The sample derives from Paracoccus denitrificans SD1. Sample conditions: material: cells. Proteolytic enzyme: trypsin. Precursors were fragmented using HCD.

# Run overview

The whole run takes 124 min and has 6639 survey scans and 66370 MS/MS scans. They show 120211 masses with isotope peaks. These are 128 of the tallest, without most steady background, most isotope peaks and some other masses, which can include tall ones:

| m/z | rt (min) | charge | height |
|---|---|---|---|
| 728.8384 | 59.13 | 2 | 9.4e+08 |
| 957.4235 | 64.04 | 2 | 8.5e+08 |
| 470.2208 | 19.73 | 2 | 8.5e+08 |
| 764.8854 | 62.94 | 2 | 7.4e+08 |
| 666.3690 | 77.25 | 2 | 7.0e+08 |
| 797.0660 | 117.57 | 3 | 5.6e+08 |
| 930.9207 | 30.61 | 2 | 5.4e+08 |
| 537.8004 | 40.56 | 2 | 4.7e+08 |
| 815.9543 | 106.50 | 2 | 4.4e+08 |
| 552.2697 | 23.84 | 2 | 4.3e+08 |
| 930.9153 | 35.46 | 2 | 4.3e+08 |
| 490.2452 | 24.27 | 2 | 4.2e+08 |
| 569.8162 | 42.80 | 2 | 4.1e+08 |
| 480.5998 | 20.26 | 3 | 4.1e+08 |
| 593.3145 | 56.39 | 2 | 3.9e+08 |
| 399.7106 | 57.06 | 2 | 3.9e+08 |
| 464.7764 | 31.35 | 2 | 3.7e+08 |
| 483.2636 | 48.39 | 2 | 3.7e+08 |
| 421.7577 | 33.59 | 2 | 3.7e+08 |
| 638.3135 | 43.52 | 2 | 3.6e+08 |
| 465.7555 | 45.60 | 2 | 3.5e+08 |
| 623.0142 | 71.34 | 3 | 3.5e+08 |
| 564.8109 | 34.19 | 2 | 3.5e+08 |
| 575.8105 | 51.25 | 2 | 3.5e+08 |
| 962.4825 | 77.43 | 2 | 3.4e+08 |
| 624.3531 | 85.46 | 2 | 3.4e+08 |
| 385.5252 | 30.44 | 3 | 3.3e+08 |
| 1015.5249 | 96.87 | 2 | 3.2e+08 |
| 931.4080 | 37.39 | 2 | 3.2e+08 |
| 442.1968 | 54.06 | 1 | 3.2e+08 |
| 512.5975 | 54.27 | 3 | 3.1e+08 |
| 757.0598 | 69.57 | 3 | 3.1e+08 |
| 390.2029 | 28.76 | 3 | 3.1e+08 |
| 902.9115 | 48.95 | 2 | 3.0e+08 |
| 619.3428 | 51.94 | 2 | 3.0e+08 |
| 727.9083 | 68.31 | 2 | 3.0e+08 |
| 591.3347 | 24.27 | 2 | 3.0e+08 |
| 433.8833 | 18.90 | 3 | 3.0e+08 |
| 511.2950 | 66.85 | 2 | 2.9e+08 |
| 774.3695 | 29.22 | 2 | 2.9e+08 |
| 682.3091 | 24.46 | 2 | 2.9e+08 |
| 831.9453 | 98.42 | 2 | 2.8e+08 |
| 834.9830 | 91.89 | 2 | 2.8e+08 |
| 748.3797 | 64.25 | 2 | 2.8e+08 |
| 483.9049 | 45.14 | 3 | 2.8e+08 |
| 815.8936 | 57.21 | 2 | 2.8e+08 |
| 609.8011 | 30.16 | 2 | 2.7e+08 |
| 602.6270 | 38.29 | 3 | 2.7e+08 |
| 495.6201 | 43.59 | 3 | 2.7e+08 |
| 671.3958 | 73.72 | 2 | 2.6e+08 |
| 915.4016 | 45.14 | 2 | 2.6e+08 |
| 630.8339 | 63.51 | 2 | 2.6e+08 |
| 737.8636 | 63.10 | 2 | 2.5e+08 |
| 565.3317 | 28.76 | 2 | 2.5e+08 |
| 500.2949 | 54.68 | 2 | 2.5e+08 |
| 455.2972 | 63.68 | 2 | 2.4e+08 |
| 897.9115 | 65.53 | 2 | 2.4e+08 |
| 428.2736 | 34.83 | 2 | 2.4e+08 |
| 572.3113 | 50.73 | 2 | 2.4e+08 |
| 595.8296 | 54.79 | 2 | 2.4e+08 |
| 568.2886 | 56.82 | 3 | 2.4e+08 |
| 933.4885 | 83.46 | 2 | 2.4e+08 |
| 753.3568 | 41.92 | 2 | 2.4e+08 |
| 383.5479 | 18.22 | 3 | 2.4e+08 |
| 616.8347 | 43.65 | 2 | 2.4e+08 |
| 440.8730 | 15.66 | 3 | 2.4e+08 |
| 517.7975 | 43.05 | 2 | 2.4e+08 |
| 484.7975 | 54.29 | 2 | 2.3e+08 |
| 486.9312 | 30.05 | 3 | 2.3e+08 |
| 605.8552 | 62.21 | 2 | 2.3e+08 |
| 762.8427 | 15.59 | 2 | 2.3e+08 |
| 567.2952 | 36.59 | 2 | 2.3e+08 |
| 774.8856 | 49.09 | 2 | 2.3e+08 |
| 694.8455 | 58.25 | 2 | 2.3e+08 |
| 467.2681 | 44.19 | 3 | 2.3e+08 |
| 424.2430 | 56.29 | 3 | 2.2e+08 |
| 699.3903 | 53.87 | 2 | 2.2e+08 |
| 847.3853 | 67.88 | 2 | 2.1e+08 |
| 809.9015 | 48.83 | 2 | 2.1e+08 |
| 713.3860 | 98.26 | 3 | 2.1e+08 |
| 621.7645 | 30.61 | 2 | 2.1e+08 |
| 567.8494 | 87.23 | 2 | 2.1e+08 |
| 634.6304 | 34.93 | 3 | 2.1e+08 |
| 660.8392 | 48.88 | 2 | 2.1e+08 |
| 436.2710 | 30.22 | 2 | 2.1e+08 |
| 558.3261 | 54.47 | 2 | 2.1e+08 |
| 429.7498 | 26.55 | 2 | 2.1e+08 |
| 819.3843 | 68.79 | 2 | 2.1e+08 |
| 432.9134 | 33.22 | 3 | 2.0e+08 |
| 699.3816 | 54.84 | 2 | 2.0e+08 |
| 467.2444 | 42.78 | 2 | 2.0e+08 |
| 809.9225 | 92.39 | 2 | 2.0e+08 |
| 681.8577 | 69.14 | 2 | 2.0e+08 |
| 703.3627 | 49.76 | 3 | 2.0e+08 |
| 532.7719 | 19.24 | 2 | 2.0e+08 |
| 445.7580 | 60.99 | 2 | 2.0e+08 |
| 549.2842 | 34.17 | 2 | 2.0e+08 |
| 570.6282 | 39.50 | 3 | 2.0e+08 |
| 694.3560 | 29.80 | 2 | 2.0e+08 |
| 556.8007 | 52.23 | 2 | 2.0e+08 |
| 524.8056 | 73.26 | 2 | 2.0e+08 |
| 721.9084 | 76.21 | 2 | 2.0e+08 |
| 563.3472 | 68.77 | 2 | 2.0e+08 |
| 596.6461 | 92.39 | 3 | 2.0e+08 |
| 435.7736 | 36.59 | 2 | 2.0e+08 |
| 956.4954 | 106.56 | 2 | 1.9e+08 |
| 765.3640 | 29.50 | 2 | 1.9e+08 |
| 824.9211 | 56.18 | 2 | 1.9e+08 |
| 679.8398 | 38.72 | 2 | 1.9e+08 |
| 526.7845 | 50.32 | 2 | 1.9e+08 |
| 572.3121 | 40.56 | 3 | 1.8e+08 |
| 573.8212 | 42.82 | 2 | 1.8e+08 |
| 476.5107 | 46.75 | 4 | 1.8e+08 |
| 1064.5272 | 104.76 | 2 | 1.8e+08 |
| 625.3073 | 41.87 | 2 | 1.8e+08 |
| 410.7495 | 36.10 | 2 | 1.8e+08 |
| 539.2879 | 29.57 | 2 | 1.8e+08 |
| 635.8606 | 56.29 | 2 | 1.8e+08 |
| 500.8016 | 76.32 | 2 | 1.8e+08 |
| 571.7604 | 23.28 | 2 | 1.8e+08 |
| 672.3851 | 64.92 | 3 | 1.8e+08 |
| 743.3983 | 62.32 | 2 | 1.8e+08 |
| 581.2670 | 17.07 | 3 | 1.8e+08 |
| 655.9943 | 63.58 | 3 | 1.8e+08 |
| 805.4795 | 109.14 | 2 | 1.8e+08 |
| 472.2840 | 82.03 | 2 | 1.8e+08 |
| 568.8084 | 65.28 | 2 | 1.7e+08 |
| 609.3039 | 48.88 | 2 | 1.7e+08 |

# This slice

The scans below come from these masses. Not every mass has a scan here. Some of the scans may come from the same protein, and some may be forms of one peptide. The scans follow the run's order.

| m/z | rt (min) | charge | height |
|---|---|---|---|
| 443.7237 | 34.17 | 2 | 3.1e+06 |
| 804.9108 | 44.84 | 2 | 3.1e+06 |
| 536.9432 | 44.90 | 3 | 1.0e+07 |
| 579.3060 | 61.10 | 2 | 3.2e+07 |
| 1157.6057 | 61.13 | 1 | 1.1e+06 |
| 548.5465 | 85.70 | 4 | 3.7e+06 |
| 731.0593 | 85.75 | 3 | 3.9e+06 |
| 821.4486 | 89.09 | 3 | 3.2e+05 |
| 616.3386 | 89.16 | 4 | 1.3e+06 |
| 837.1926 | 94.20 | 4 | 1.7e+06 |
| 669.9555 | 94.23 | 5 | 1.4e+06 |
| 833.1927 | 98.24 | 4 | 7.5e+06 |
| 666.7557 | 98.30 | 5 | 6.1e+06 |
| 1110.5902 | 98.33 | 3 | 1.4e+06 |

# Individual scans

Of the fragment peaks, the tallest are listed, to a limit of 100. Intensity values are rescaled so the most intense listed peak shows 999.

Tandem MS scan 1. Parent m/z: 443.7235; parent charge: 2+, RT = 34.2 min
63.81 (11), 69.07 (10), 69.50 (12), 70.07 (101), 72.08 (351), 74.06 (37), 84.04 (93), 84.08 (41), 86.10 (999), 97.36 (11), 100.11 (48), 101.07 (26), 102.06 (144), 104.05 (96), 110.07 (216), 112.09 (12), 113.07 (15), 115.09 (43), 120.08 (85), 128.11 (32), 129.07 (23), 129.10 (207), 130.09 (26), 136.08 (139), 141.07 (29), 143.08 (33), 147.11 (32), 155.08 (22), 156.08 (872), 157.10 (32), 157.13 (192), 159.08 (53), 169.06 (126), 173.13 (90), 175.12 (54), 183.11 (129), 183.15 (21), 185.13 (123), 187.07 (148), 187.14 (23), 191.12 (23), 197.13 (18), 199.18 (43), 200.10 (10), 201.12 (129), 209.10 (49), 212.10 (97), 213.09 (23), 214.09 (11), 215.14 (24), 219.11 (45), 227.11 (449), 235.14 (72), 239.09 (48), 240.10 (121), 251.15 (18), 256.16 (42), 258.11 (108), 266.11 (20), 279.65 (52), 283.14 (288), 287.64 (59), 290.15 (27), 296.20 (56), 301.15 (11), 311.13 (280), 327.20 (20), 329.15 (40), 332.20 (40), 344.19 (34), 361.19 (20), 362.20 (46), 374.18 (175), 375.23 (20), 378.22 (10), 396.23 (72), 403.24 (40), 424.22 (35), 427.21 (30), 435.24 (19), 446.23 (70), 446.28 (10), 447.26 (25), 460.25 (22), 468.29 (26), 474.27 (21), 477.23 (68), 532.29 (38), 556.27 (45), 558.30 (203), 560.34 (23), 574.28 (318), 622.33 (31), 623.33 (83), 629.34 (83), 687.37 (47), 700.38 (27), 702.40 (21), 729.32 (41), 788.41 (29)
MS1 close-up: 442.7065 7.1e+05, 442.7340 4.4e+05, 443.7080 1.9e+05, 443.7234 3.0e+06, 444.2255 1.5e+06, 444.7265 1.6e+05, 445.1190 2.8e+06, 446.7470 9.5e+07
Possible peptides:
1. EGAAIAFAH, probability 0.99
Source protein: Ketol-acid reductoisomerase (NADP(+)) (ilvC, A1B2W3)
Ion assignments:
immonium L/I: 86.10
y_1+: 156.08
y_2+: 227.11
b_4-H2O+: 311.13
immonium H: 110.07
y_5+: 558.30
internal-AI-CO: 157.13
y_3+: 374.18
b_2+: 187.07
a_1+: 102.06
b_2-H2O+: 169.06
internal-AI: 185.13
b_3-H2O+: 240.10
b_3+: 258.11
immonium E-H2O: 84.04
immonium F: 120.08
y_6+: 629.34
a_2+: 159.08
y_5++: 279.65
y_2-H2O+: 209.10
internal-AF: 219.11
internal-AA-CO: 115.09
internal-AAI: 256.16
internal-AIAF: 403.24
internal-IAF: 332.20
b_4+: 329.15
b_5-H2O+: 424.22
internal-AA: 143.08
y_4-H2O+: 427.21
y_7+: 700.38
internal-AFA: 290.15
internal-GA-CO: 101.07
internal-AF-CO: 191.12
internal-GA: 129.07
internal-AAIA: 327.20
a_4+: 301.15
internal-GAA: 200.10

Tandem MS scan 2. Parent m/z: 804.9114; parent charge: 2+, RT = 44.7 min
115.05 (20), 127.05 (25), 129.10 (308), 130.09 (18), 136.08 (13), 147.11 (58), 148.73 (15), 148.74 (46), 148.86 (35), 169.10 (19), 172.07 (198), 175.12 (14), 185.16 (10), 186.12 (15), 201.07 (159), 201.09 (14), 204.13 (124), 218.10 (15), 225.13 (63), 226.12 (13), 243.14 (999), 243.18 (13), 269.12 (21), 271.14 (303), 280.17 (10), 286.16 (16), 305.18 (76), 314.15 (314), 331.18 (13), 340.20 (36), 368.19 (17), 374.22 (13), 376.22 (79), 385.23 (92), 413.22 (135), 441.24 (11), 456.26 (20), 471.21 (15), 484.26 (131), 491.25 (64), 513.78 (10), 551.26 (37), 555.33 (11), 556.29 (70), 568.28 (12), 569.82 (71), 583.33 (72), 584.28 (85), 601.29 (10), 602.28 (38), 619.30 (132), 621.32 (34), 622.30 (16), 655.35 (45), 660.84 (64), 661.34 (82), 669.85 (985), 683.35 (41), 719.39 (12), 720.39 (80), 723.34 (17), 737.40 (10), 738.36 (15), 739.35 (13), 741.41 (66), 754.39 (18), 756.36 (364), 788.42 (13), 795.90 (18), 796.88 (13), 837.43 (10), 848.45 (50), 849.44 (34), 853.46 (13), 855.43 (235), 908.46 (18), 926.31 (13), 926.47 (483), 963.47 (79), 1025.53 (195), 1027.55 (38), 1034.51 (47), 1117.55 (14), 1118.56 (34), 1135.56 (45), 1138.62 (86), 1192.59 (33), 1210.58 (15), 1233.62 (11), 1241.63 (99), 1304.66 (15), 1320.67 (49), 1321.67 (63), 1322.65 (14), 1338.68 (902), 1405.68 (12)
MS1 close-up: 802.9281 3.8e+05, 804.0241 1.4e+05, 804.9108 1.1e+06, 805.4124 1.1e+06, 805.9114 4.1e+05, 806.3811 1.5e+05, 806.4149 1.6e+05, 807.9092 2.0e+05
Possible peptides:
1. GGGVPCLVAVHQDATGK, probability 0.90
Source protein: Ketol-acid reductoisomerase (NADP(+)) (ilvC, A1B2W3)
Ion assignments:
a_4+: 243.14
y_13++: 669.85
y_13+: 1338.68
y_9+: 926.47
y_7+: 756.36
internal-PCL: 314.15
y_1-H2O+: 129.10
b_4+: 271.14
y_8+: 855.43
b_3+: 172.07
y_10+: 1025.53
internal-PC: 201.07
internal-VPCL: 413.22
y_6+: 619.30
internal-PCLVA: 484.26
y_2+: 204.13
y_12+: 1241.63
y_11+: 1138.62
b_7+: 584.28
y_13-NH3++: 661.34
y_4+: 376.22
y_3+: 305.18
internal-PCLVAV: 583.33
y_11++: 569.82
y_5+: 491.25
y_13-H2O++: 660.84
y_13-NH3+: 1321.67
y_1+: 147.11
y_13-H2O+: 1320.67
b_8+: 683.35
y_6-NH3+: 602.28
a_5+: 340.20
y_12++: 621.32
b_12+: 1118.56
b_2+: 115.05
b_9+: 754.39
y_1-NH3+: 130.09
y_9-H2O+: 908.46
parent-H2O++: 795.90
b_16-NH3++: 723.34
b_5+: 368.19
y_7-H2O+: 738.36
y_2-H2O+: 186.12
b_6+: 471.21
b_10+: 853.46
b_15+: 1405.68
b_13+: 1233.62
y_8-H2O+: 837.43
y_6-H2O+: 601.29

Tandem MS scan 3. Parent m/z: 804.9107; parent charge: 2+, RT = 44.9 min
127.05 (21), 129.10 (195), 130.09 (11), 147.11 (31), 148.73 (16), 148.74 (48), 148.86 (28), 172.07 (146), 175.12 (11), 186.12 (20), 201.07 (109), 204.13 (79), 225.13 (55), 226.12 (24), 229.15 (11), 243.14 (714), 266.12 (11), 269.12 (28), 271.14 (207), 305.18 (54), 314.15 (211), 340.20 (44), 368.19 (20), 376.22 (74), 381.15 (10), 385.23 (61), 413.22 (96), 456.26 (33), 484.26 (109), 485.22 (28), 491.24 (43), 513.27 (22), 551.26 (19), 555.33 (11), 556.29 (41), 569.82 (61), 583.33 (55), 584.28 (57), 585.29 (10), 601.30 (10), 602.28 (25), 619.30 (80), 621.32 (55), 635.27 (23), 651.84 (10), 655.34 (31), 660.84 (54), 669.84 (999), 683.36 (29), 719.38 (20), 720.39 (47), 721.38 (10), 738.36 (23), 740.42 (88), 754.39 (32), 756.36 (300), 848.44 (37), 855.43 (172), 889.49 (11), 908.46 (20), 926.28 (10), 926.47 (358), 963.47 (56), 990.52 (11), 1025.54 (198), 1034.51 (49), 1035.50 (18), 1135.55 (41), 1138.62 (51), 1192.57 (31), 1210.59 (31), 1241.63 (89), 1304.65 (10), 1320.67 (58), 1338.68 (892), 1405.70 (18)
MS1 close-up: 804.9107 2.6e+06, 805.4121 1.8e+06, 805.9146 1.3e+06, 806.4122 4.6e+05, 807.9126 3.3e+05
The same precursor as scan 2 and at about the same time. The peaks in common include scan 2's y_9+, y_10+, y_11+, y_11++, y_12+, y_12++, y_13+ and y_13++.
Possible peptides:
1. GGGVPCLVAVHQDATGK, probability 0.90
Source protein: Ketol-acid reductoisomerase (NADP(+)) (ilvC, A1B2W3)
Ion assignments:
y_13++: 669.84
y_13+: 1338.68
a_4+: 243.14
y_9+: 926.47
y_7+: 756.36
internal-PCL: 314.15
b_4+: 271.14
y_10+: 1025.54
y_1-H2O+: 129.10
y_8+: 855.43
b_3+: 172.07
internal-PCLVA: 484.26
internal-PC: 201.07
internal-VPCL: 413.22
y_12+: 1241.63
y_6+: 619.30
y_2+: 204.13
y_4+: 376.22
y_11++: 569.82
y_13-H2O+: 1320.67
b_7+: 584.28
internal-PCLVAV: 583.33
y_12++: 621.32
y_13-H2O++: 660.84
y_3+: 305.18
y_11+: 1138.62
a_5+: 340.20
y_5+: 491.24
a_7+: 556.29
b_9+: 754.39
y_1+: 147.11
b_8+: 683.36
y_6-NH3+: 602.28
y_7-H2O+: 738.36
y_10++: 513.27
y_14++: 719.38
b_5+: 368.19
y_9-H2O+: 908.46
y_2-H2O+: 186.12
b_15+: 1405.70
b_11+: 990.52
internal-HQ: 266.12
y_1-NH3+: 130.09
internal-HQD: 381.15
y_6-H2O+: 601.30
b_14+: 1304.65

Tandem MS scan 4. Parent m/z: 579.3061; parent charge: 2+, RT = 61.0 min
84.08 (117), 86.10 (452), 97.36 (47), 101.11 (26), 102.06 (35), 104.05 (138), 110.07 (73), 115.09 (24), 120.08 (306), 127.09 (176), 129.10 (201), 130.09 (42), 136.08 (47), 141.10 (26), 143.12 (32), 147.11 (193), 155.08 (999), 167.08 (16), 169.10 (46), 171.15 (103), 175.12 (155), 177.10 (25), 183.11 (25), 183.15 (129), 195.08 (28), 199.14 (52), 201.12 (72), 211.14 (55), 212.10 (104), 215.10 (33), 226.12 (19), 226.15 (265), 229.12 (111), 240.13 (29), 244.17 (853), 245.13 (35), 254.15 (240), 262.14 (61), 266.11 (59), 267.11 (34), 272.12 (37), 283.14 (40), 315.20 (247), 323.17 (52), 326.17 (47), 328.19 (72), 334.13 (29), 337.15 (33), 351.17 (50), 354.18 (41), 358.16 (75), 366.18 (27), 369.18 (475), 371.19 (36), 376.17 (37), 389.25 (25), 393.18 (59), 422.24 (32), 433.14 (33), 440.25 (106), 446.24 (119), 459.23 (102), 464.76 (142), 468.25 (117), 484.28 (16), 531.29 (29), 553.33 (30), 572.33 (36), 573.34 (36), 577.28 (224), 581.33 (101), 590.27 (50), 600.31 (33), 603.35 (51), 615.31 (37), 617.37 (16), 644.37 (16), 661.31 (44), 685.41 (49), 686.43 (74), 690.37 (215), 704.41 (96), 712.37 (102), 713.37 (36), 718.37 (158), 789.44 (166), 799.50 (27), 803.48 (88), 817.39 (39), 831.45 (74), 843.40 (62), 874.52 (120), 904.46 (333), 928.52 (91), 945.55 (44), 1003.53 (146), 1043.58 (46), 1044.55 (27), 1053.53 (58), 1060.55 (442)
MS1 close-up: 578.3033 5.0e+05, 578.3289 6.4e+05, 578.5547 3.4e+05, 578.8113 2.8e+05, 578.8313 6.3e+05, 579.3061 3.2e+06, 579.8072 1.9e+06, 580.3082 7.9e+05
Possible peptides:
1. PGVDVIMMAPK, probability 0.99
Source protein: Ketol-acid reductoisomerase (NADP(+)) (ilvC, A1B2W3)
Ion assignments:
b_2+: 155.08
y_2+: 244.17
b_4+: 369.18
immonium L/I: 86.10
y_10+: 1060.55
y_8+: 904.46
a_3+: 226.15
y_3+: 315.20
b_3+: 254.15
y_5+: 577.28
y_6+: 690.37
y_1-H2O+: 129.10
y_1+: 147.11
a_2+: 127.09
y_7+: 789.44
y_9+: 1003.53
immonium M: 104.05
y_4+: 446.24
b_5+: 468.25
immonium K-NH3: 84.08
a_5+: 440.25
b_7+: 712.37
internal-DVIM: 459.23
b_6+: 581.33
internal-DVI: 328.19
b_8+: 843.40
b_4-H2O+: 351.17
internal-AP: 169.10
y_1-NH3+: 130.09
internal-GVD: 272.12
internal-IMM: 376.17
internal-GVDV: 371.19
internal-IM: 245.13
internal-VD: 215.10
a_6+: 553.33
internal-MMA: 334.13
internal-AP-CO: 141.10
immonium K: 101.11

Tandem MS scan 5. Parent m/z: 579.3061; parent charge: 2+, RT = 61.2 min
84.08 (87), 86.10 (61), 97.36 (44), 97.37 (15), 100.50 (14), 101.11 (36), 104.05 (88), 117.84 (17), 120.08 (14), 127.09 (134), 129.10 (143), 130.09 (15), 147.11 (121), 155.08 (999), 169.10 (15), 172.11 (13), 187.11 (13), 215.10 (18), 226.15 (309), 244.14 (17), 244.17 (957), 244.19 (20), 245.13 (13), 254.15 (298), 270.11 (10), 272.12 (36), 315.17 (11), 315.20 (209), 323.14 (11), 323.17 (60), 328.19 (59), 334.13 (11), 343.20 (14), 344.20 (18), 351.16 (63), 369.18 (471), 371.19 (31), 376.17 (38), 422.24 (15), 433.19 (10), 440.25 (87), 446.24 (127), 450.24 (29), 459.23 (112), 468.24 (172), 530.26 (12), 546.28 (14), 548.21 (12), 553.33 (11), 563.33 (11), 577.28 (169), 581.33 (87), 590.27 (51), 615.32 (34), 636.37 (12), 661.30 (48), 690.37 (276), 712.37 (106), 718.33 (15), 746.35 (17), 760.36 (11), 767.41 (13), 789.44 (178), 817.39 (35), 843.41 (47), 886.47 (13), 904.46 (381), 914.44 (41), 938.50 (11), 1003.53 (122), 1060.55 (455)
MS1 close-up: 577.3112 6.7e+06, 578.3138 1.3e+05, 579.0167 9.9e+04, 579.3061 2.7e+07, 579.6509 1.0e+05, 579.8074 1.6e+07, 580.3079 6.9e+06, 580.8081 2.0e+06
The same precursor as scan 4 and at about the same time. Recurring here: that scan's y_3+, y_4+, y_5+, y_6+, y_7+, y_8+, y_9+ and y_10+.
Possible peptides:
1. PGVDVIMMAPK, probability 0.99
Source protein: Ketol-acid reductoisomerase (NADP(+)) (ilvC, A1B2W3)
Ion assignments:
b_2+: 155.08
y_2+: 244.17
b_4+: 369.18
y_10+: 1060.55
y_8+: 904.46
a_3+: 226.15
b_3+: 254.15
y_6+: 690.37
y_3+: 315.20
y_7+: 789.44
b_5+: 468.24
y_5+: 577.28
y_1-H2O+: 129.10
a_2+: 127.09
y_4+: 446.24
y_9+: 1003.53
y_1+: 147.11
internal-DVIM: 459.23
b_7+: 712.37
immonium M: 104.05
immonium K-NH3: 84.08
a_5+: 440.25
b_6+: 581.33
b_4-H2O+: 351.16
immonium L/I: 86.10
internal-DVI: 328.19
b_8+: 843.41
b_9+: 914.44
internal-IMM: 376.17
internal-GVD: 272.12
immonium K: 101.11
internal-GVDV: 371.19
b_5-H2O+: 450.24
internal-VIM: 344.20
internal-VD: 215.10
y_1-NH3+: 130.09
internal-AP: 169.10
internal-VD-CO: 187.11
internal-IM: 245.13
internal-MMA: 334.13

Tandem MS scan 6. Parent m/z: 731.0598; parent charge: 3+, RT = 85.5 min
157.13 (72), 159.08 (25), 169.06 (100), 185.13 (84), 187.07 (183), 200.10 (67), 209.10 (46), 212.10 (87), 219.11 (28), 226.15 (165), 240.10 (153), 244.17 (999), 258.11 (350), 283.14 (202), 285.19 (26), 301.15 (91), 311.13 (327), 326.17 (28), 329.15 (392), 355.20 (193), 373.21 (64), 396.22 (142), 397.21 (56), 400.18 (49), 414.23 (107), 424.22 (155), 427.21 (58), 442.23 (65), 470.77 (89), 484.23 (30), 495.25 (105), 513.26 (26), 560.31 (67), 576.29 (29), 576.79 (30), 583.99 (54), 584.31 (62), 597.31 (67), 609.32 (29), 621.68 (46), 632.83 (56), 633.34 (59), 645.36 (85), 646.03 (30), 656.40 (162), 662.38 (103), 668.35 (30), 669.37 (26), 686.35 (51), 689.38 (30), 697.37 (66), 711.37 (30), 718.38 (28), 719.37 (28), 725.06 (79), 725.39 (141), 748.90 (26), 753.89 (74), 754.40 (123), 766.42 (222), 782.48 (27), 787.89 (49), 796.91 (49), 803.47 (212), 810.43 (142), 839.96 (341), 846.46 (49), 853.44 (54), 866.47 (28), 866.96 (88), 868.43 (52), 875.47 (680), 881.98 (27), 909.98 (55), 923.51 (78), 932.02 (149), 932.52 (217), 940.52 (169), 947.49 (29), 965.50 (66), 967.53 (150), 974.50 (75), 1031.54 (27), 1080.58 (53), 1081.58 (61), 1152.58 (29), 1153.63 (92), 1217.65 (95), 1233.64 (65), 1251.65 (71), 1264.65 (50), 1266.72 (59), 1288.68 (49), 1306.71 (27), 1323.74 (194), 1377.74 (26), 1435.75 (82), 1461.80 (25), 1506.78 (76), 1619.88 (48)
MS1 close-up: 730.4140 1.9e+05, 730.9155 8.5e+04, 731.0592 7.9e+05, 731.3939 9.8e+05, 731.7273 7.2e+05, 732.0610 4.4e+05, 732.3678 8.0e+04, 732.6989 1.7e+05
Compared with scan 1, this peptide measures about 1304.73 Da heavier. Recurring here: scan 1's b_2+, b_3+ and b_4+. Shifted by that mass, divided by the ion's charge: that scan's y_5++ to 932.02 (y_17++ here).
Possible peptides:
1. EGAAIAFAHGLNVHFGLIEPK, probability 0.99
Source protein: Ketol-acid reductoisomerase (NADP(+)) (ilvC, A1B2W3)
Ion assignments:
y_2+: 244.17
y_16++: 875.47
b_4+: 329.15
b_3+: 258.11
y_15++: 839.96
b_4-H2O+: 311.13
y_14++: 766.42
y_17++ isotope: 932.52
y_7+: 803.47
y_12+: 1323.74
y_3-H2O+: 355.20
b_2+: 187.07
y_8+: 940.52
y_2-H2O+: 226.15
y_6+: 656.40
b_5-H2O+: 424.22
b_3-H2O+: 240.10
y_18++: 967.53
y_17++: 932.02
parent-NH3+++: 725.39
a_5+: 414.23
b_6-H2O+: 495.25
y_12++: 662.38
b_2-H2O+: 169.06
y_10+: 1153.63
a_4+: 301.15
y_8++: 470.77
y_16-NH3++: 866.96
y_18+++: 645.36
internal-AI: 185.13
parent-H2O+++: 725.06
b_19++: 974.50
internal-AI-CO: 157.13
b_13+: 1251.65
internal-GAA: 200.10
b_19-H2O++: 965.50
b_5+: 442.23
b_13-H2O+: 1233.64
y_3+: 373.21
y_11+: 1266.72
internal-AFAH: 427.21
b_18++: 909.98
b_17++: 853.44
b_9+: 868.43
b_16++: 796.91
b_16-H2O++: 787.89
internal-AH: 209.10
b_12++: 576.79
b_12+: 1152.58
y_16-H2O++: 866.47
internal-AF: 219.11
y_12-NH3+: 1306.71
b_6+: 513.26
a_2+: 159.08

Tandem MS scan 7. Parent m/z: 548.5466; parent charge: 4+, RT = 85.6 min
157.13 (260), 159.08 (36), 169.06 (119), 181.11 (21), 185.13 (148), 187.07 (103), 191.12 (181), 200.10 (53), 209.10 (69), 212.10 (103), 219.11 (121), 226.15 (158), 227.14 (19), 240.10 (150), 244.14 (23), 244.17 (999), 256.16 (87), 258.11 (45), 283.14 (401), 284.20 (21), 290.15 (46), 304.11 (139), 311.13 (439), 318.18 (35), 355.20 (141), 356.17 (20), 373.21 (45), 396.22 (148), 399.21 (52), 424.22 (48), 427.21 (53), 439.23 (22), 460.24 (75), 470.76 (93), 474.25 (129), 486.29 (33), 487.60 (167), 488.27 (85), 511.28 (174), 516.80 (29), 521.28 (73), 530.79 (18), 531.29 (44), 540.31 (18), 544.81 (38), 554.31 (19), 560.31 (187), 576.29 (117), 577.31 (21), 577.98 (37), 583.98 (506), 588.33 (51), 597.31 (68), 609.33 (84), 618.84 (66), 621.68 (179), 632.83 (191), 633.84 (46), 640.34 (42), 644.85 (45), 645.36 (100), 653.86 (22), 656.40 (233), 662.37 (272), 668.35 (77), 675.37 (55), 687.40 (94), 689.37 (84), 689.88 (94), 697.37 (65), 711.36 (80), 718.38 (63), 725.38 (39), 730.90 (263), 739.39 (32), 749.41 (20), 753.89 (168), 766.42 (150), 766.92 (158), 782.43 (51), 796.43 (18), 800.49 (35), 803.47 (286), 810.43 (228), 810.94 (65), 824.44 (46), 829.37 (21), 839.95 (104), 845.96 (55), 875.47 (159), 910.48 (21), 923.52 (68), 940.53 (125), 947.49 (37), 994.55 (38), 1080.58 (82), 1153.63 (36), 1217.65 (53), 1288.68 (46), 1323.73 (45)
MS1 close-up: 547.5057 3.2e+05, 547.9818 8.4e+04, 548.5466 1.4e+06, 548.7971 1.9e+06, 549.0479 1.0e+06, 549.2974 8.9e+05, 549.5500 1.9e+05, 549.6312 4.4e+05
The same neutral mass as scan 6, in a different charge state and at about the same time. Shared peaks include scan 6's y_8++, y_10+, y_12+, y_12++, y_14++, y_15++, y_16++ and y_18+++.
Possible peptides:
1. EGAAIAFAHGLNVHFGLIEPK, probability 0.99
Source protein: Ketol-acid reductoisomerase (NADP(+)) (ilvC, A1B2W3)
Ion assignments:
y_2+: 244.17
y_16+++: 583.98
b_4-H2O+: 311.13
y_7+: 803.47
y_12++: 662.37
y_13++: 730.90
internal-AI-CO: 157.13
y_6+: 656.40
y_15+++: 560.31
internal-AF-CO: 191.12
y_17+++: 621.68
y_14+++: 511.28
y_13+++: 487.60
y_16++: 875.47
y_2-H2O+: 226.15
y_14++ isotope: 766.92
y_14++: 766.42
b_3-H2O+: 240.10
internal-AI: 185.13
y_3-H2O+: 355.20
y_8+: 940.53
internal-AF: 219.11
b_2-H2O+: 169.06
y_15++: 839.95
b_2+: 187.07
y_18+++: 645.36
y_8++: 470.76
internal-AAI: 256.16
internal-AH: 209.10
internal-GAA: 200.10
internal-AFAH: 427.21
b_5-H2O+: 424.22
internal-AFA: 290.15
y_12+: 1323.73
y_3+: 373.21
b_3+: 258.11
y_10+: 1153.63
a_2+: 159.08
internal-FGL: 318.18
y_4+: 486.29
y_12-NH3++: 653.86
internal-AH-CO: 181.11
internal-GLI: 284.20
internal-FAH: 356.17
y_2-NH3+: 227.14

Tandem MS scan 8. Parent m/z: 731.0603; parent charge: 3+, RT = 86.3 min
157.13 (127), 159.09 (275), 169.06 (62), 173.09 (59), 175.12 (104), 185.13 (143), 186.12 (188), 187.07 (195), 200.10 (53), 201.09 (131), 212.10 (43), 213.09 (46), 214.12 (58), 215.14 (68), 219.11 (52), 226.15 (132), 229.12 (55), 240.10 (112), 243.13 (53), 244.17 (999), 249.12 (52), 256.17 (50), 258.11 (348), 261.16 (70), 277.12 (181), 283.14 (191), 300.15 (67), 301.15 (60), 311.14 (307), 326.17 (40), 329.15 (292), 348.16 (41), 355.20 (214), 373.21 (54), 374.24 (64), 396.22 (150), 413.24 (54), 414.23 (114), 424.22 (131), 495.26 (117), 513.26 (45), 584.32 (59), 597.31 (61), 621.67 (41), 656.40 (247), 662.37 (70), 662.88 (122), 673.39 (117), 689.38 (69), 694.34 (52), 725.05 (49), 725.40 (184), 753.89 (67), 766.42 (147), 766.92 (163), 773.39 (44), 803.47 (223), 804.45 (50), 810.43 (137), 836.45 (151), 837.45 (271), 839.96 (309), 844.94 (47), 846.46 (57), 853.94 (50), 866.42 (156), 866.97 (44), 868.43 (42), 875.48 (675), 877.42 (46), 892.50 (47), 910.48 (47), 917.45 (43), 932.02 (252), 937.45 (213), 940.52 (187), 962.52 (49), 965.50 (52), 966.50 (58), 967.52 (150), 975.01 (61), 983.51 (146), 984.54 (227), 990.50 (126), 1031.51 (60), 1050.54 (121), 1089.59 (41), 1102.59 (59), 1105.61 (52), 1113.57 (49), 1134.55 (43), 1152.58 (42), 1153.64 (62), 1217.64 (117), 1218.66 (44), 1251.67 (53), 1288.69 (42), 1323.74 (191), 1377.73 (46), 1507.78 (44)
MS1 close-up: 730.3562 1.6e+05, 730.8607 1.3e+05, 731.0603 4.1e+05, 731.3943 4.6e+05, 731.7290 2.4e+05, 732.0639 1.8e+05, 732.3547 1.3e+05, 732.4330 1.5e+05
Same precursor as scan 6. Recurring here: scan 6's y_10+, y_12+, y_12++, y_14++, y_15++, y_16++, y_17++ and y_18++.
Possible peptides:
1. EGAAIAFAHGLNVHFGLIEPK, probability 0.99
Source protein: Ketol-acid reductoisomerase (NADP(+)) (ilvC, A1B2W3)
Ion assignments:
y_2+: 244.17
y_16++: 875.48
b_3+: 258.11
y_15++: 839.96
b_4-H2O+: 311.14
b_4+: 329.15
y_17++: 932.02
y_6+: 656.40
y_7+: 803.47
y_3-H2O+: 355.20
b_2+: 187.07
y_12+: 1323.74
internal-NV-CO: 186.12
y_8+: 940.52
y_14++ isotope: 766.92
y_18++: 967.52
y_14++: 766.42
internal-AI: 185.13
y_2-H2O+: 226.15
b_5-H2O+: 424.22
internal-AI-CO: 157.13
b_6-H2O+: 495.26
b_3-H2O+: 240.10
y_12++: 662.37
internal-IE-CO: 215.14
b_2-H2O+: 169.06
y_10+: 1153.64
a_4+: 301.15
internal-NV: 214.12
y_3+: 373.21
internal-GLIE: 413.24
internal-GAA: 200.10
internal-IE: 243.13
b_19-H2O++: 965.50
internal-AF: 219.11
internal-AAI: 256.17
parent-H2O+++: 725.05
b_17-NH3++: 844.94
b_6+: 513.26
y_16-NH3++: 866.97
b_12-H2O+: 1134.55
b_9+: 868.43
b_12+: 1152.58

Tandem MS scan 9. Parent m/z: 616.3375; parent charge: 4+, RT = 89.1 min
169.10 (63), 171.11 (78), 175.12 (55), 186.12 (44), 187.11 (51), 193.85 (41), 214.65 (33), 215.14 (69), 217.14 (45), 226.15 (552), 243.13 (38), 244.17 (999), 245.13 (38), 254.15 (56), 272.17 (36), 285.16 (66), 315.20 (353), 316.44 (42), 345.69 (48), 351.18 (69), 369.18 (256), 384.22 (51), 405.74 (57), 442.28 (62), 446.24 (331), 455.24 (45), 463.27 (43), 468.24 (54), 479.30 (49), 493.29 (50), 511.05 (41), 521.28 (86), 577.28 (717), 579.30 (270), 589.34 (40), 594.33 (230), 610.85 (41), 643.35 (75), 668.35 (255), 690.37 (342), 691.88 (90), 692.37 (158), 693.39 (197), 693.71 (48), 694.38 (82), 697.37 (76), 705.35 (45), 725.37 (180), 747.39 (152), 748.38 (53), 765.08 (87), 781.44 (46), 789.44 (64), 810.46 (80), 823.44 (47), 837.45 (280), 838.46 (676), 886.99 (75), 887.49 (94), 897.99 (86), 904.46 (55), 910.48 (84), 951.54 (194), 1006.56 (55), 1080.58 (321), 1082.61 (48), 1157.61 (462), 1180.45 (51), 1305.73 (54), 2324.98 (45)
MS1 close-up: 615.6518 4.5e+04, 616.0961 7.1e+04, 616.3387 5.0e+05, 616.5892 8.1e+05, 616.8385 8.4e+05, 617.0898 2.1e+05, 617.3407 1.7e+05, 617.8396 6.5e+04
Against scan 4, the neutral mass is about 1304.72 Da heavier. Recurring here: scan 4's y_2+, y_3+, y_4+, y_5+, y_6+, y_7+ and y_8+.
Possible peptides:
1. GLNVHFGLIEPKPGVDVIMMAPK, probability 0.99
Source protein: Ketol-acid reductoisomerase (NADP(+)) (ilvC, A1B2W3)
Ion assignments:
y_2+: 244.17
y_5+: 577.28
b_8+: 838.46
y_2-H2O+: 226.15
y_11+: 1157.61
y_3+: 315.20
y_6+: 690.37
y_4+: 446.24
b_10+: 1080.58
b_16++: 837.45
y_11++: 579.30
internal-PGVD: 369.18
b_6+: 668.35
internal-PKPGVD: 594.33
b_9+: 951.54
b_7+: 725.37
y_14-H2O++: 747.39
b_17++ isotope: 887.49
y_13++: 691.88
b_5+: 521.28
y_17++: 897.99
a_8+: 810.46
b_2+: 171.11
b_17++: 886.99
y_12++: 643.35
internal-NVH: 351.18
internal-IE-CO: 215.14
b_3+: 285.16
y_7+: 789.44
internal-AP: 169.10
internal-PGV: 254.15
y_8+: 904.46
b_12+: 1305.73
internal-PGVDV: 468.24
b_4+: 384.22
a_5+: 493.29
internal-PKPGV: 479.30
y_19+++: 693.71
y_6++: 345.69
internal-IM-CO: 217.14
internal-HFGL: 455.24
internal-IE: 243.13
internal-IM: 245.13

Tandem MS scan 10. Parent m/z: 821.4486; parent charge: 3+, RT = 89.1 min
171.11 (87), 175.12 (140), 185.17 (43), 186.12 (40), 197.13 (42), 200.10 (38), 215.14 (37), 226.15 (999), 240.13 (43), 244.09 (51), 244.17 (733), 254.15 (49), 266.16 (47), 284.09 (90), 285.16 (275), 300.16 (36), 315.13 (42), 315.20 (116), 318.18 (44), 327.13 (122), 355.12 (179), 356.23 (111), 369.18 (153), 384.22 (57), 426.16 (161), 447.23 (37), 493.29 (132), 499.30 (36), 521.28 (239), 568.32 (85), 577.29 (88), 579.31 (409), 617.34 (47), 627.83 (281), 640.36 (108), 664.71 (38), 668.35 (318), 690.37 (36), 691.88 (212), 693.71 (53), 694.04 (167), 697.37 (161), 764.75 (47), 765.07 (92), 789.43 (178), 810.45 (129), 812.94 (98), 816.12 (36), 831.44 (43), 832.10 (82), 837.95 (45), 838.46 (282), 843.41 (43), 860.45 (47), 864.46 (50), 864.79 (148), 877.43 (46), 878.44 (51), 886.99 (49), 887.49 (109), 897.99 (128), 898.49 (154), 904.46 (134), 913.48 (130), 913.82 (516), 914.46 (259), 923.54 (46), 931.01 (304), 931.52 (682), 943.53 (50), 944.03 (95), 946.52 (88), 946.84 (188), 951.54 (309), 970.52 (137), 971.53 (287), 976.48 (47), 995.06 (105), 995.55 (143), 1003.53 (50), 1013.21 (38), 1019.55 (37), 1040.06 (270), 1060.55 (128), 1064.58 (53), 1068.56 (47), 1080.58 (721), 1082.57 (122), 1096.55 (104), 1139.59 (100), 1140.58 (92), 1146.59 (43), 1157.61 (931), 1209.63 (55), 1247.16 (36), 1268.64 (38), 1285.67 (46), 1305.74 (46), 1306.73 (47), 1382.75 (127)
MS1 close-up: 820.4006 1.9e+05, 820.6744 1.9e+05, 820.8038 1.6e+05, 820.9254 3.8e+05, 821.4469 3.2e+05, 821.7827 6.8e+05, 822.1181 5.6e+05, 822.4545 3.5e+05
Same neutral mass as scan 9, at another charge and at about the same time. The peaks in common include scan 9's y_5+, y_6+, y_7+, y_8+, y_11+, y_11++, y_13++ and y_17++.
Possible peptides:
1. GLNVHFGLIEPKPGVDVIMMAPK, probability 0.99
Source protein: Ketol-acid reductoisomerase (NADP(+)) (ilvC, A1B2W3)
Ion assignments:
y_2-H2O+: 226.15
y_11+: 1157.61
y_2+: 244.17
b_10+: 1080.58
y_11++: 579.31
b_6+: 668.35
b_9+: 951.54
y_18++: 971.53
b_8+: 838.46
b_3+: 285.16
y_19++: 1040.06
b_5+: 521.28
y_13++: 691.88
y_7+: 789.43
y_17++ isotope: 898.49
internal-PGVD: 369.18
y_8+: 904.46
a_5+: 493.29
y_17++: 897.99
y_10+: 1060.55
y_13+: 1382.75
y_3+: 315.20
a_4+: 356.23
a_6+: 640.36
y_11-H2O+: 1139.59
y_15++: 812.94
b_18++ isotope: 944.03
y_11-NH3+: 1140.58
y_21+++ isotope: 765.07
y_5+: 577.29
b_2+: 171.11
b_4+: 384.22
b_18++: 943.53
y_9+: 1003.53
b_17++: 886.99
internal-PGV: 254.15
y_21+++: 764.75
b_12+: 1305.74
internal-FGL: 318.18
y_6+: 690.37

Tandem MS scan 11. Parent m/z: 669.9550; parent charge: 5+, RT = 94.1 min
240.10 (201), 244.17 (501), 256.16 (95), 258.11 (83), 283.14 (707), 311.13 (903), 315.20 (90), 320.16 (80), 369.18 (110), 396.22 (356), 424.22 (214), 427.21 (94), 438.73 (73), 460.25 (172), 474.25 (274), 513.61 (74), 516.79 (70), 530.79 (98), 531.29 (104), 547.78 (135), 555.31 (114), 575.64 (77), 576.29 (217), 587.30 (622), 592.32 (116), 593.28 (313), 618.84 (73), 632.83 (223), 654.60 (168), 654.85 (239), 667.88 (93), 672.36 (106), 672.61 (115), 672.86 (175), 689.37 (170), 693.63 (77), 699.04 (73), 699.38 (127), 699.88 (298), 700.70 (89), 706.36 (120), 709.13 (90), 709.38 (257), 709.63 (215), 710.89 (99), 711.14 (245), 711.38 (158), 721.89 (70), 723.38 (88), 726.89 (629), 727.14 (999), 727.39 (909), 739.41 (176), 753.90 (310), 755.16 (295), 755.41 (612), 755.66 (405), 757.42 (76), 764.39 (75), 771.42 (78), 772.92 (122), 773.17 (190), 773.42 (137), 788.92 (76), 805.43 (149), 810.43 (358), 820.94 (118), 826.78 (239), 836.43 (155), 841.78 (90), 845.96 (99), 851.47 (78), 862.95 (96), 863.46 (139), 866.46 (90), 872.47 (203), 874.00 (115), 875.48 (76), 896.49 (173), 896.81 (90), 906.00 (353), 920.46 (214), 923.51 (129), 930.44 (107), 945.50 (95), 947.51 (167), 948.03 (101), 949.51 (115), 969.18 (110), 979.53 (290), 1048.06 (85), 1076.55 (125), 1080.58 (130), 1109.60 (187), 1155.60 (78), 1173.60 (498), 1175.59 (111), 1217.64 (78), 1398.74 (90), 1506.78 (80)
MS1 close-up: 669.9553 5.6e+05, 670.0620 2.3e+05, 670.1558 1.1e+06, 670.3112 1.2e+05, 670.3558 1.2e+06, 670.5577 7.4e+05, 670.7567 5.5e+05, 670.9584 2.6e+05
Possible peptides:
1. EGAAIAFAHGLNVHFGLIEPKPGVDVIMM(ox)APK, probability 0.50
2. EGAAIAFAHGLNVHFGLIEPKPGVDVIM(ox)MAPK, probability 0.50
Source protein: Ketol-acid reductoisomerase (NADP(+)) (ilvC, A1B2W3)
Ion assignments, assuming the first:
b_4-H2O+: 311.13
y_11++: 587.30
y_2+: 244.17
y_11+: 1173.60
y_17++: 906.00
y_5+: 593.28
y_13++: 699.88
y_18++: 979.53
y_23+++: 826.78
b_5-H2O+: 424.22
y_8+: 920.46
y_24+++: 872.47
b_3-H2O+: 240.10
y_11-CH4SO+: 1109.60
y_7+: 805.43
y_19+++ isotope: 699.38
y_10+: 1076.55
y_6+: 706.36
y_15++: 820.94
y_17-CH4SO++: 874.00
y_11-CH4SO++: 555.31
internal-PGVD: 369.18
internal-AAI: 256.16
internal-AFAH: 427.21
y_13-CH4SO++: 667.88
y_13+: 1398.74
y_3+: 315.20
y_19++: 1048.06
b_3+: 258.11
y_11-H2O+: 1155.60
b_22+++: 757.42
y_14++: 764.39
y_19+++: 699.04

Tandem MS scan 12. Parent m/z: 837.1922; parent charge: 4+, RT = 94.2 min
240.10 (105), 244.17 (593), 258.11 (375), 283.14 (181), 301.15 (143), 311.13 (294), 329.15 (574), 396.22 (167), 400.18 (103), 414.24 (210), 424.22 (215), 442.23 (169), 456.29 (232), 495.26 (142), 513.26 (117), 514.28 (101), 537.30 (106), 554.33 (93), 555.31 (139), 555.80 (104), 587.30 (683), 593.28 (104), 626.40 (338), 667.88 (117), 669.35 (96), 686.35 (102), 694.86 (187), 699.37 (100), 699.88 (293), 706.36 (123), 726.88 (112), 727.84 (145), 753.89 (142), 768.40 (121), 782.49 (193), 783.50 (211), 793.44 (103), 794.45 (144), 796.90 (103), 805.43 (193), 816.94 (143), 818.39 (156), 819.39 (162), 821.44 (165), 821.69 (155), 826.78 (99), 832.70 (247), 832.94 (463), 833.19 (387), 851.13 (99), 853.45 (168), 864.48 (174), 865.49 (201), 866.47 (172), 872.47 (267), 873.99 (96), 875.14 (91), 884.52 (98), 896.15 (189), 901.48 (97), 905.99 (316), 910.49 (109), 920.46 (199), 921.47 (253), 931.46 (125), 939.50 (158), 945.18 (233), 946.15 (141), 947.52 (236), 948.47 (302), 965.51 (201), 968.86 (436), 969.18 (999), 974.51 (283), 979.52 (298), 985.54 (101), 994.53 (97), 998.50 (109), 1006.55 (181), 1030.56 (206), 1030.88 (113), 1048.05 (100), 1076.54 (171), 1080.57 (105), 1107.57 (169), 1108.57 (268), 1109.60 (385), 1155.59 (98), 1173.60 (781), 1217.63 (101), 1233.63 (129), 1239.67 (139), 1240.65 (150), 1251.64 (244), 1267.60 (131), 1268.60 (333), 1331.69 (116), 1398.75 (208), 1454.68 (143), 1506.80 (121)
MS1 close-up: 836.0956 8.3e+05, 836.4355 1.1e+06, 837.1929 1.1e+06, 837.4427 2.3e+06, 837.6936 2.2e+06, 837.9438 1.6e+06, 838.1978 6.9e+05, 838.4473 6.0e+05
Possible peptides:
1. EGAAIAFAHGLNVHFGLIEPKPGVDVIMM(ox)APK, probability 0.50
2. EGAAIAFAHGLNVHFGLIEPKPGVDVIM(ox)MAPK, probability 0.50
Source protein: Ketol-acid reductoisomerase (NADP(+)) (ilvC, A1B2W3)
Ion assignments, assuming the first:
y_27+++ isotope: 969.18
y_11+: 1173.60
y_11++: 587.30
y_2+: 244.17
b_4+: 329.15
parent-NH3++++: 832.94
y_27+++: 968.86
parent-NH3++++ isotope: 833.19
y_11-CH4SO+: 1109.60
b_3+: 258.11
y_17++: 905.99
y_18++: 979.52
b_4-H2O+: 311.13
y_13++: 699.88
b_19++: 974.51
y_24+++: 872.47
parent-H2O++++: 832.70
b_13+: 1251.64
b_5-H2O+: 424.22
a_5+: 414.24
y_13+: 1398.75
b_19-H2O++: 965.51
y_8+: 920.46
y_7+: 805.43
y_25+++: 896.15
b_14++: 694.86
y_28+++: 1006.55
y_10+: 1076.54
b_5+: 442.23
b_17++: 853.45
a_4+: 301.15
b_6-H2O+: 495.26
y_23++: 1239.67
b_13-H2O+: 1233.63
y_6+: 706.36
b_15++: 768.40
y_13-CH4SO++: 667.88
b_3-H2O+: 240.10
y_5+: 593.28
b_16++: 796.90
b_14-NH3++: 686.35
y_19++: 1048.05
y_23+++: 826.78
y_11-H2O+: 1155.59
b_18-NH3++: 901.48
y_17-CH4SO++: 873.99

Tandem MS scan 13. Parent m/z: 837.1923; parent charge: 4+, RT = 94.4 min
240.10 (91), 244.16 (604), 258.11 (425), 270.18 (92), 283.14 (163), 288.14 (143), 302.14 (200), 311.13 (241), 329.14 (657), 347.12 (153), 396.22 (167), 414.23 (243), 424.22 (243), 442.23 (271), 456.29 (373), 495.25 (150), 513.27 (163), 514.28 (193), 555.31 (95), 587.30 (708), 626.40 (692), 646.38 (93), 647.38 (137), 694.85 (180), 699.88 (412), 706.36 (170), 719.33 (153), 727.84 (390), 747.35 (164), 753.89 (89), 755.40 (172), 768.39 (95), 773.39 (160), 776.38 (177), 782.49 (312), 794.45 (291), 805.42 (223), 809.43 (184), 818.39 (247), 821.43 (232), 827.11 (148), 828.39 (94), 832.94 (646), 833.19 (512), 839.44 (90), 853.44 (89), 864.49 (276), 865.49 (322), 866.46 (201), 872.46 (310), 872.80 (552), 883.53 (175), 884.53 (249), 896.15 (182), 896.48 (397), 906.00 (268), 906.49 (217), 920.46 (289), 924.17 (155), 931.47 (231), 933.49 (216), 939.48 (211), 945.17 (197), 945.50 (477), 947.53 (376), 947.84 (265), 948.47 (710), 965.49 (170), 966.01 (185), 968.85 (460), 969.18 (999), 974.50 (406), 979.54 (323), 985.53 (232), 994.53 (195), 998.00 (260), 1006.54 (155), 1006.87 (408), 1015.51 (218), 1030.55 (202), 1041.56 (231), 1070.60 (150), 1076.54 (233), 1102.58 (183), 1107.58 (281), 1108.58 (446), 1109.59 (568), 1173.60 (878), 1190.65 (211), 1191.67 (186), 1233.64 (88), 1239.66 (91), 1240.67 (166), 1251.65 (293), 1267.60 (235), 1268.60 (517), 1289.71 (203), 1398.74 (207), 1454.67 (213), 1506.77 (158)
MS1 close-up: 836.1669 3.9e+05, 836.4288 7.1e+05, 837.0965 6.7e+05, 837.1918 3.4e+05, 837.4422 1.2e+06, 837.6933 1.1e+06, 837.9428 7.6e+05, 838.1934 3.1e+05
Relative to scan 8, the neutral mass is about 1154.58 Da heavier. The peaks in common include that scan's b_3+, b_4+, b_6+ and y_2+. Moved by the same mass, divided by the ion's charge: that scan's y_12++ to 1239.66 (y_23++ here).
Possible peptides:
1. EGAAIAFAHGLNVHFGLIEPKPGVDVIM(ox)MAPK, probability 0.50
2. EGAAIAFAHGLNVHFGLIEPKPGVDVIMM(ox)APK, probability 0.45
Source protein: Ketol-acid reductoisomerase (NADP(+)) (ilvC, A1B2W3)
Ion assignments, assuming the first:
y_27+++ isotope: 969.18
y_11+: 1173.60
y_11++: 587.30
b_4+: 329.14
parent-NH3++++: 832.94
y_2+: 244.16
y_24+++ isotope: 872.80
parent-NH3++++ isotope: 833.19
y_26+++ isotope: 945.50
y_27+++: 968.85
b_3+: 258.11
y_13++: 699.88
y_28+++ isotope: 1006.87
b_19++: 974.50
y_25+++ isotope: 896.48
y_18-CH4SO++: 947.53
y_18++: 979.54
y_24+++: 872.46
b_13+: 1251.65
y_8+: 920.46
b_5+: 442.23
y_17++: 906.00
b_5-H2O+: 424.22
a_5+: 414.23
b_4-H2O+: 311.13
y_10+: 1076.54
y_7+: 805.42
y_13+: 1398.74
y_26+++: 945.17
b_24+++: 809.43
y_25+++: 896.15
b_14++: 694.85
y_14-H2O++: 755.40
y_6+: 706.36
b_19-H2O++: 965.49
b_6+: 513.27
y_28+++: 1006.54
b_6-H2O+: 495.25
b_15++: 768.39
y_23++: 1239.66
b_3-H2O+: 240.10
b_17++: 853.44
b_13-H2O+: 1233.64

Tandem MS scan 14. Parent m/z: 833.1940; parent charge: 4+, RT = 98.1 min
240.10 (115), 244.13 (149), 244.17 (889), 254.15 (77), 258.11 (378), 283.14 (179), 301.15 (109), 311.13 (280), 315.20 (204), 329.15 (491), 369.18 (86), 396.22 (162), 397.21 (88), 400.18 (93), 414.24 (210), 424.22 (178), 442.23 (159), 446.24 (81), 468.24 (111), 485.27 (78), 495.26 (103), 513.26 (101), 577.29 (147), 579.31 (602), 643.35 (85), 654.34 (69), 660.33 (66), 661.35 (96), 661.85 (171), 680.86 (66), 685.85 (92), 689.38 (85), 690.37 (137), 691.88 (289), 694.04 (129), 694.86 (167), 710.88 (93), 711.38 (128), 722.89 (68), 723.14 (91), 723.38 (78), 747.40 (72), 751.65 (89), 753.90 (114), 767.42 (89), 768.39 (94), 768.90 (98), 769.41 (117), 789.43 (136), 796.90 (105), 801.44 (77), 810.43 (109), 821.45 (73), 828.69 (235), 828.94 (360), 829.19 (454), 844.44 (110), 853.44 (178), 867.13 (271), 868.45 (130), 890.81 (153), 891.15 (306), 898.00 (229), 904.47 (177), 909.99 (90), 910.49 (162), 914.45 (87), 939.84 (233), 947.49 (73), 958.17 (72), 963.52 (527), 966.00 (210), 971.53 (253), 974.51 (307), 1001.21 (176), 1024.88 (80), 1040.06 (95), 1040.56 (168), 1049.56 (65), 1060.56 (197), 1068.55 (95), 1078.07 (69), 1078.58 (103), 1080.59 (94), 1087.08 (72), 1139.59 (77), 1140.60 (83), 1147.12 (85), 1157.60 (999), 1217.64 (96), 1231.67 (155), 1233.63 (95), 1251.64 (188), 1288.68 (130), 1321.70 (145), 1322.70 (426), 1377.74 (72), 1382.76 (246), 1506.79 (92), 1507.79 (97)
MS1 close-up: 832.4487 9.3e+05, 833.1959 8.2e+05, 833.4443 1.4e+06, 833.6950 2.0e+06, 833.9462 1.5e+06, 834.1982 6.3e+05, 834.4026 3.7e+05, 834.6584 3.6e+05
Relative to scan 10, the neutral mass is about 867.42 Da heavier. Shared peaks include that scan's y_10+, y_11+, y_11++, y_13+, y_13++, y_17++, y_18++ and y_19++. Moved by the same mass: that scan's b_4+ to 1251.64 (b_13+ here).
Possible peptides:
1. EGAAIAFAHGLNVHFGLIEPKPGVDVIMMAPK, probability 0.99
Source protein: Ketol-acid reductoisomerase (NADP(+)) (ilvC, A1B2W3)
Ion assignments:
y_11+: 1157.60
y_2+: 244.17
y_11++: 579.31
y_27+++: 963.52
b_4+: 329.15
parent-NH3++++ isotope: 829.19
b_3+: 258.11
parent-NH3++++: 828.94
b_19++: 974.51
y_25+++ isotope: 891.15
y_13++: 691.88
b_4-H2O+: 311.13
y_24+++: 867.13
y_18++: 971.53
y_13+: 1382.76
parent-H2O++++: 828.69
y_26+++: 939.84
y_17++: 898.00
a_5+: 414.24
b_19-NH3++: 966.00
y_3+: 315.20
y_10+: 1060.56
b_13+: 1251.64
b_5-H2O+: 424.22
b_17++: 853.44
y_8+: 904.47
y_28+++: 1001.21
y_19++ isotope: 1040.56
b_14++: 694.86
b_5+: 442.23
y_23++: 1231.67
y_25+++: 890.81
y_5+: 577.29
y_6+: 690.37
y_7+: 789.43
b_3-H2O+: 240.10
internal-PGVDV: 468.24
b_17-H2O++: 844.44
a_4+: 301.15
b_16++: 796.90
b_6-H2O+: 495.26
b_21-NH3++: 1078.58
b_6+: 513.26
b_15++ isotope: 768.90
y_19++: 1040.06
b_13-H2O+: 1233.63
y_20-H2O++: 1080.59
b_15++: 768.39
b_14-H2O++: 685.85
b_18++: 909.99
internal-PGVD: 369.18
y_12++: 643.35
y_11-H2O+ isotope: 1140.60
y_4+: 446.24
y_29+++: 1024.88
a_6+: 485.27
internal-PGV: 254.15
y_11-H2O+: 1139.59
y_23+++: 821.45
b_21++: 1087.08
y_14-H2O++: 747.40
b_21-H2O++: 1078.07
b_7+: 660.33

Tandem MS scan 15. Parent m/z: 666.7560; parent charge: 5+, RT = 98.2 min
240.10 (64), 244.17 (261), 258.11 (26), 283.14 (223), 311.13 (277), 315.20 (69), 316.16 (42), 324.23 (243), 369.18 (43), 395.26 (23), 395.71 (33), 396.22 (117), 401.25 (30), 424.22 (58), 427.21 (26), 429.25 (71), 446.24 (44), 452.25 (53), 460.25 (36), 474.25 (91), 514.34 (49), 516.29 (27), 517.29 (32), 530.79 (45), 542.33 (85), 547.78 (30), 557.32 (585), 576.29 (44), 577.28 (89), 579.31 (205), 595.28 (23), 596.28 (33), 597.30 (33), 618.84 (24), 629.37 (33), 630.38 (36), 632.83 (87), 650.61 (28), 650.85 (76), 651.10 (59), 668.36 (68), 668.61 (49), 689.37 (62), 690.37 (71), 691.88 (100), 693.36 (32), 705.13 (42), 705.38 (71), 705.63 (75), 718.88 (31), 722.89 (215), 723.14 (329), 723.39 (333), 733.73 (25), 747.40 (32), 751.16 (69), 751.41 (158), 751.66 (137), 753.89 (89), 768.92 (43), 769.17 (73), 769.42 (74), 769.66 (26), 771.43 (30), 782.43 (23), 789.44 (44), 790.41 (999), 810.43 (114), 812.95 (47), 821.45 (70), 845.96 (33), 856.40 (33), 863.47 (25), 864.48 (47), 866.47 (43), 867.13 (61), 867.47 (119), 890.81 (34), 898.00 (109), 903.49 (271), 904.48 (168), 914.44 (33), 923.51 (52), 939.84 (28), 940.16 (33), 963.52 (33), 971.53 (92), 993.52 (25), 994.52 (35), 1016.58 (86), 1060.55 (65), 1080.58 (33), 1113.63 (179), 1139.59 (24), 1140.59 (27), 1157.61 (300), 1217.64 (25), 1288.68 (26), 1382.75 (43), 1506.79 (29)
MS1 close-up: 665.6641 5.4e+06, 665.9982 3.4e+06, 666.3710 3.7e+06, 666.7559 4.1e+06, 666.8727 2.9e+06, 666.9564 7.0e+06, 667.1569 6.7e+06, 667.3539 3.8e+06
The same neutral mass as scan 14, at another charge and at about the same time. The peaks in common include that scan's y_13++, y_17++, y_18++, y_23+++, y_24+++, y_25+++, y_26+++ and y_27+++.
Possible peptides:
1. EGAAIAFAHGLNVHFGLIEPKPGVDVIMMAPK, probability 0.99
Source protein: Ketol-acid reductoisomerase (NADP(+)) (ilvC, A1B2W3)
Ion assignments:
y_11+: 1157.61
b_4-H2O+: 311.13
y_2+: 244.17
y_11++: 579.31
y_24+++ isotope: 867.47
y_17++: 898.00
y_13++: 691.88
y_18++: 971.53
y_5+: 577.28
y_6+: 690.37
y_23+++: 821.45
y_3+: 315.20
y_10+: 1060.55
b_3-H2O+: 240.10
y_24+++: 867.13
b_5-H2O+: 424.22
internal-EPKP: 452.25
y_15++: 812.95
y_4+: 446.24
y_7+: 789.44
internal-PGVD: 369.18
y_13+: 1382.75
y_25+++: 890.81
y_20-H2O++: 1080.58
y_27+++: 963.52
y_14-H2O++: 747.40
y_26+++: 939.84
y_11-H2O+ isotope: 1140.59
b_3+: 258.11
internal-AFAH: 427.21
y_11-H2O+: 1139.59

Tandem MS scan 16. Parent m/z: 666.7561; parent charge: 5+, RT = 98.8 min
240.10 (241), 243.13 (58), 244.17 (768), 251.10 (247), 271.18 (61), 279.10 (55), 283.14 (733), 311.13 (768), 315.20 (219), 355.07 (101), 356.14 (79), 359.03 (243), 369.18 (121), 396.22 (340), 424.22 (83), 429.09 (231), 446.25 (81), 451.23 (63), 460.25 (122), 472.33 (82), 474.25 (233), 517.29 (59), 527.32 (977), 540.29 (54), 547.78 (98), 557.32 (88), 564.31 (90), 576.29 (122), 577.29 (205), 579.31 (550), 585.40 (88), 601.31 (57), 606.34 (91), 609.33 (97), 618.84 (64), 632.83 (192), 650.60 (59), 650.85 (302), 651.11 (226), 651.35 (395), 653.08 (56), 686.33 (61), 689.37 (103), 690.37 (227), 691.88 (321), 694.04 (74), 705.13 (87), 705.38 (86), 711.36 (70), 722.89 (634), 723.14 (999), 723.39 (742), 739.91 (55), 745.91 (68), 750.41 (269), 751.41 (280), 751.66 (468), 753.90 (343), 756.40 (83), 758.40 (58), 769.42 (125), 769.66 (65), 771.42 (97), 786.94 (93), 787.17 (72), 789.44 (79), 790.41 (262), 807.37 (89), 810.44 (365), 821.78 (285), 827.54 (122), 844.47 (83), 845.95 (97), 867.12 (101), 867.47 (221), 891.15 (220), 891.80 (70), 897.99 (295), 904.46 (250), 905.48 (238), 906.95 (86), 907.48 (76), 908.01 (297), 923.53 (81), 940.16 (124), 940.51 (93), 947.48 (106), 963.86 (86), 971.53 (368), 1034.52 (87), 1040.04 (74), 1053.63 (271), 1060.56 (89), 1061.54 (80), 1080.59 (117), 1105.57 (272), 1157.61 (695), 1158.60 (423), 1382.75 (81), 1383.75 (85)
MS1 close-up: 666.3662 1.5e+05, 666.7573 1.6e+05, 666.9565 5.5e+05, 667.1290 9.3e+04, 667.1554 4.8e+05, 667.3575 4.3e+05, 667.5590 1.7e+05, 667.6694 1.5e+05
The same precursor as scan 15. Shared peaks include that scan's y_10+, y_11+, y_11++, y_13+, y_13++, y_17++, y_18++ and y_24+++.
Possible peptides:
1. EGAAIAFAHGLNVHFGLIEPKPGVDVIMMAPK, probability 0.90
Source protein: Ketol-acid reductoisomerase (NADP(+)) (ilvC, A1B2W3)
Ion assignments:
y_2+: 244.17
b_4-H2O+: 311.13
y_11+: 1157.61
y_11++: 579.31
y_18++: 971.53
y_13++: 691.88
y_17++: 897.99
y_8+: 904.46
b_3-H2O+: 240.10
y_6+: 690.37
y_3+: 315.20
y_5+: 577.29
internal-PGVD: 369.18
y_20-H2O++: 1080.59
y_24+++: 867.12
y_10+: 1060.56
y_13+ isotope: 1383.75
y_14++: 756.40
b_5-H2O+: 424.22
y_4+: 446.25
y_13+: 1382.75
y_7+: 789.44

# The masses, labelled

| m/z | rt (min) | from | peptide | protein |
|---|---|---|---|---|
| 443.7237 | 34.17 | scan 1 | EGAAIAFAH | ilvC |
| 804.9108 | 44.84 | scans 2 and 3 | GGGVPCLVAVHQDATGK | ilvC |
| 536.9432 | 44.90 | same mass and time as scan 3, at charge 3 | GGGVPCLVAVHQDATGK | ilvC |
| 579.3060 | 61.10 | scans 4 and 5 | PGVDVIMMAPK | ilvC |
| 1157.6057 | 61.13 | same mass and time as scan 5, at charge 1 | PGVDVIMMAPK | ilvC |
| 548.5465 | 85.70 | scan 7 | EGAAIAFAHGLNVHFGLIEPK | ilvC |
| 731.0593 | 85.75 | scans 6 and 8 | EGAAIAFAHGLNVHFGLIEPK | ilvC |
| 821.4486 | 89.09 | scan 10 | GLNVHFGLIEPKPGVDVIMMAPK | ilvC |
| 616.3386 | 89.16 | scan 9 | GLNVHFGLIEPKPGVDVIMMAPK | ilvC |
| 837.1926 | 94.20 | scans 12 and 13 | EGAAIAFAHGLNVHFGLIEPKPGVDVIM(ox)MAPK (site uncertain) | ilvC |
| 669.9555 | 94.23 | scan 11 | EGAAIAFAHGLNVHFGLIEPKPGVDVIMM(ox)APK (site uncertain) | ilvC |
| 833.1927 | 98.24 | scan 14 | EGAAIAFAHGLNVHFGLIEPKPGVDVIMMAPK | ilvC |
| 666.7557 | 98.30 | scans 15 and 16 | EGAAIAFAHGLNVHFGLIEPKPGVDVIMMAPK | ilvC |
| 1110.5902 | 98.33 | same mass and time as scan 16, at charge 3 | EGAAIAFAHGLNVHFGLIEPKPGVDVIMMAPK | ilvC |

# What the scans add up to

- Scans 1, 2, 3, 4, 5, 6, 7, 8, 9, 10, 11, 12, 13, 14, 15 and 16: 6 peptides of Ketol-acid reductoisomerase (NADP(+)) (ilvC, A1B2W3). These scans cover residues 100-131 and 144-160 of its 340 residues.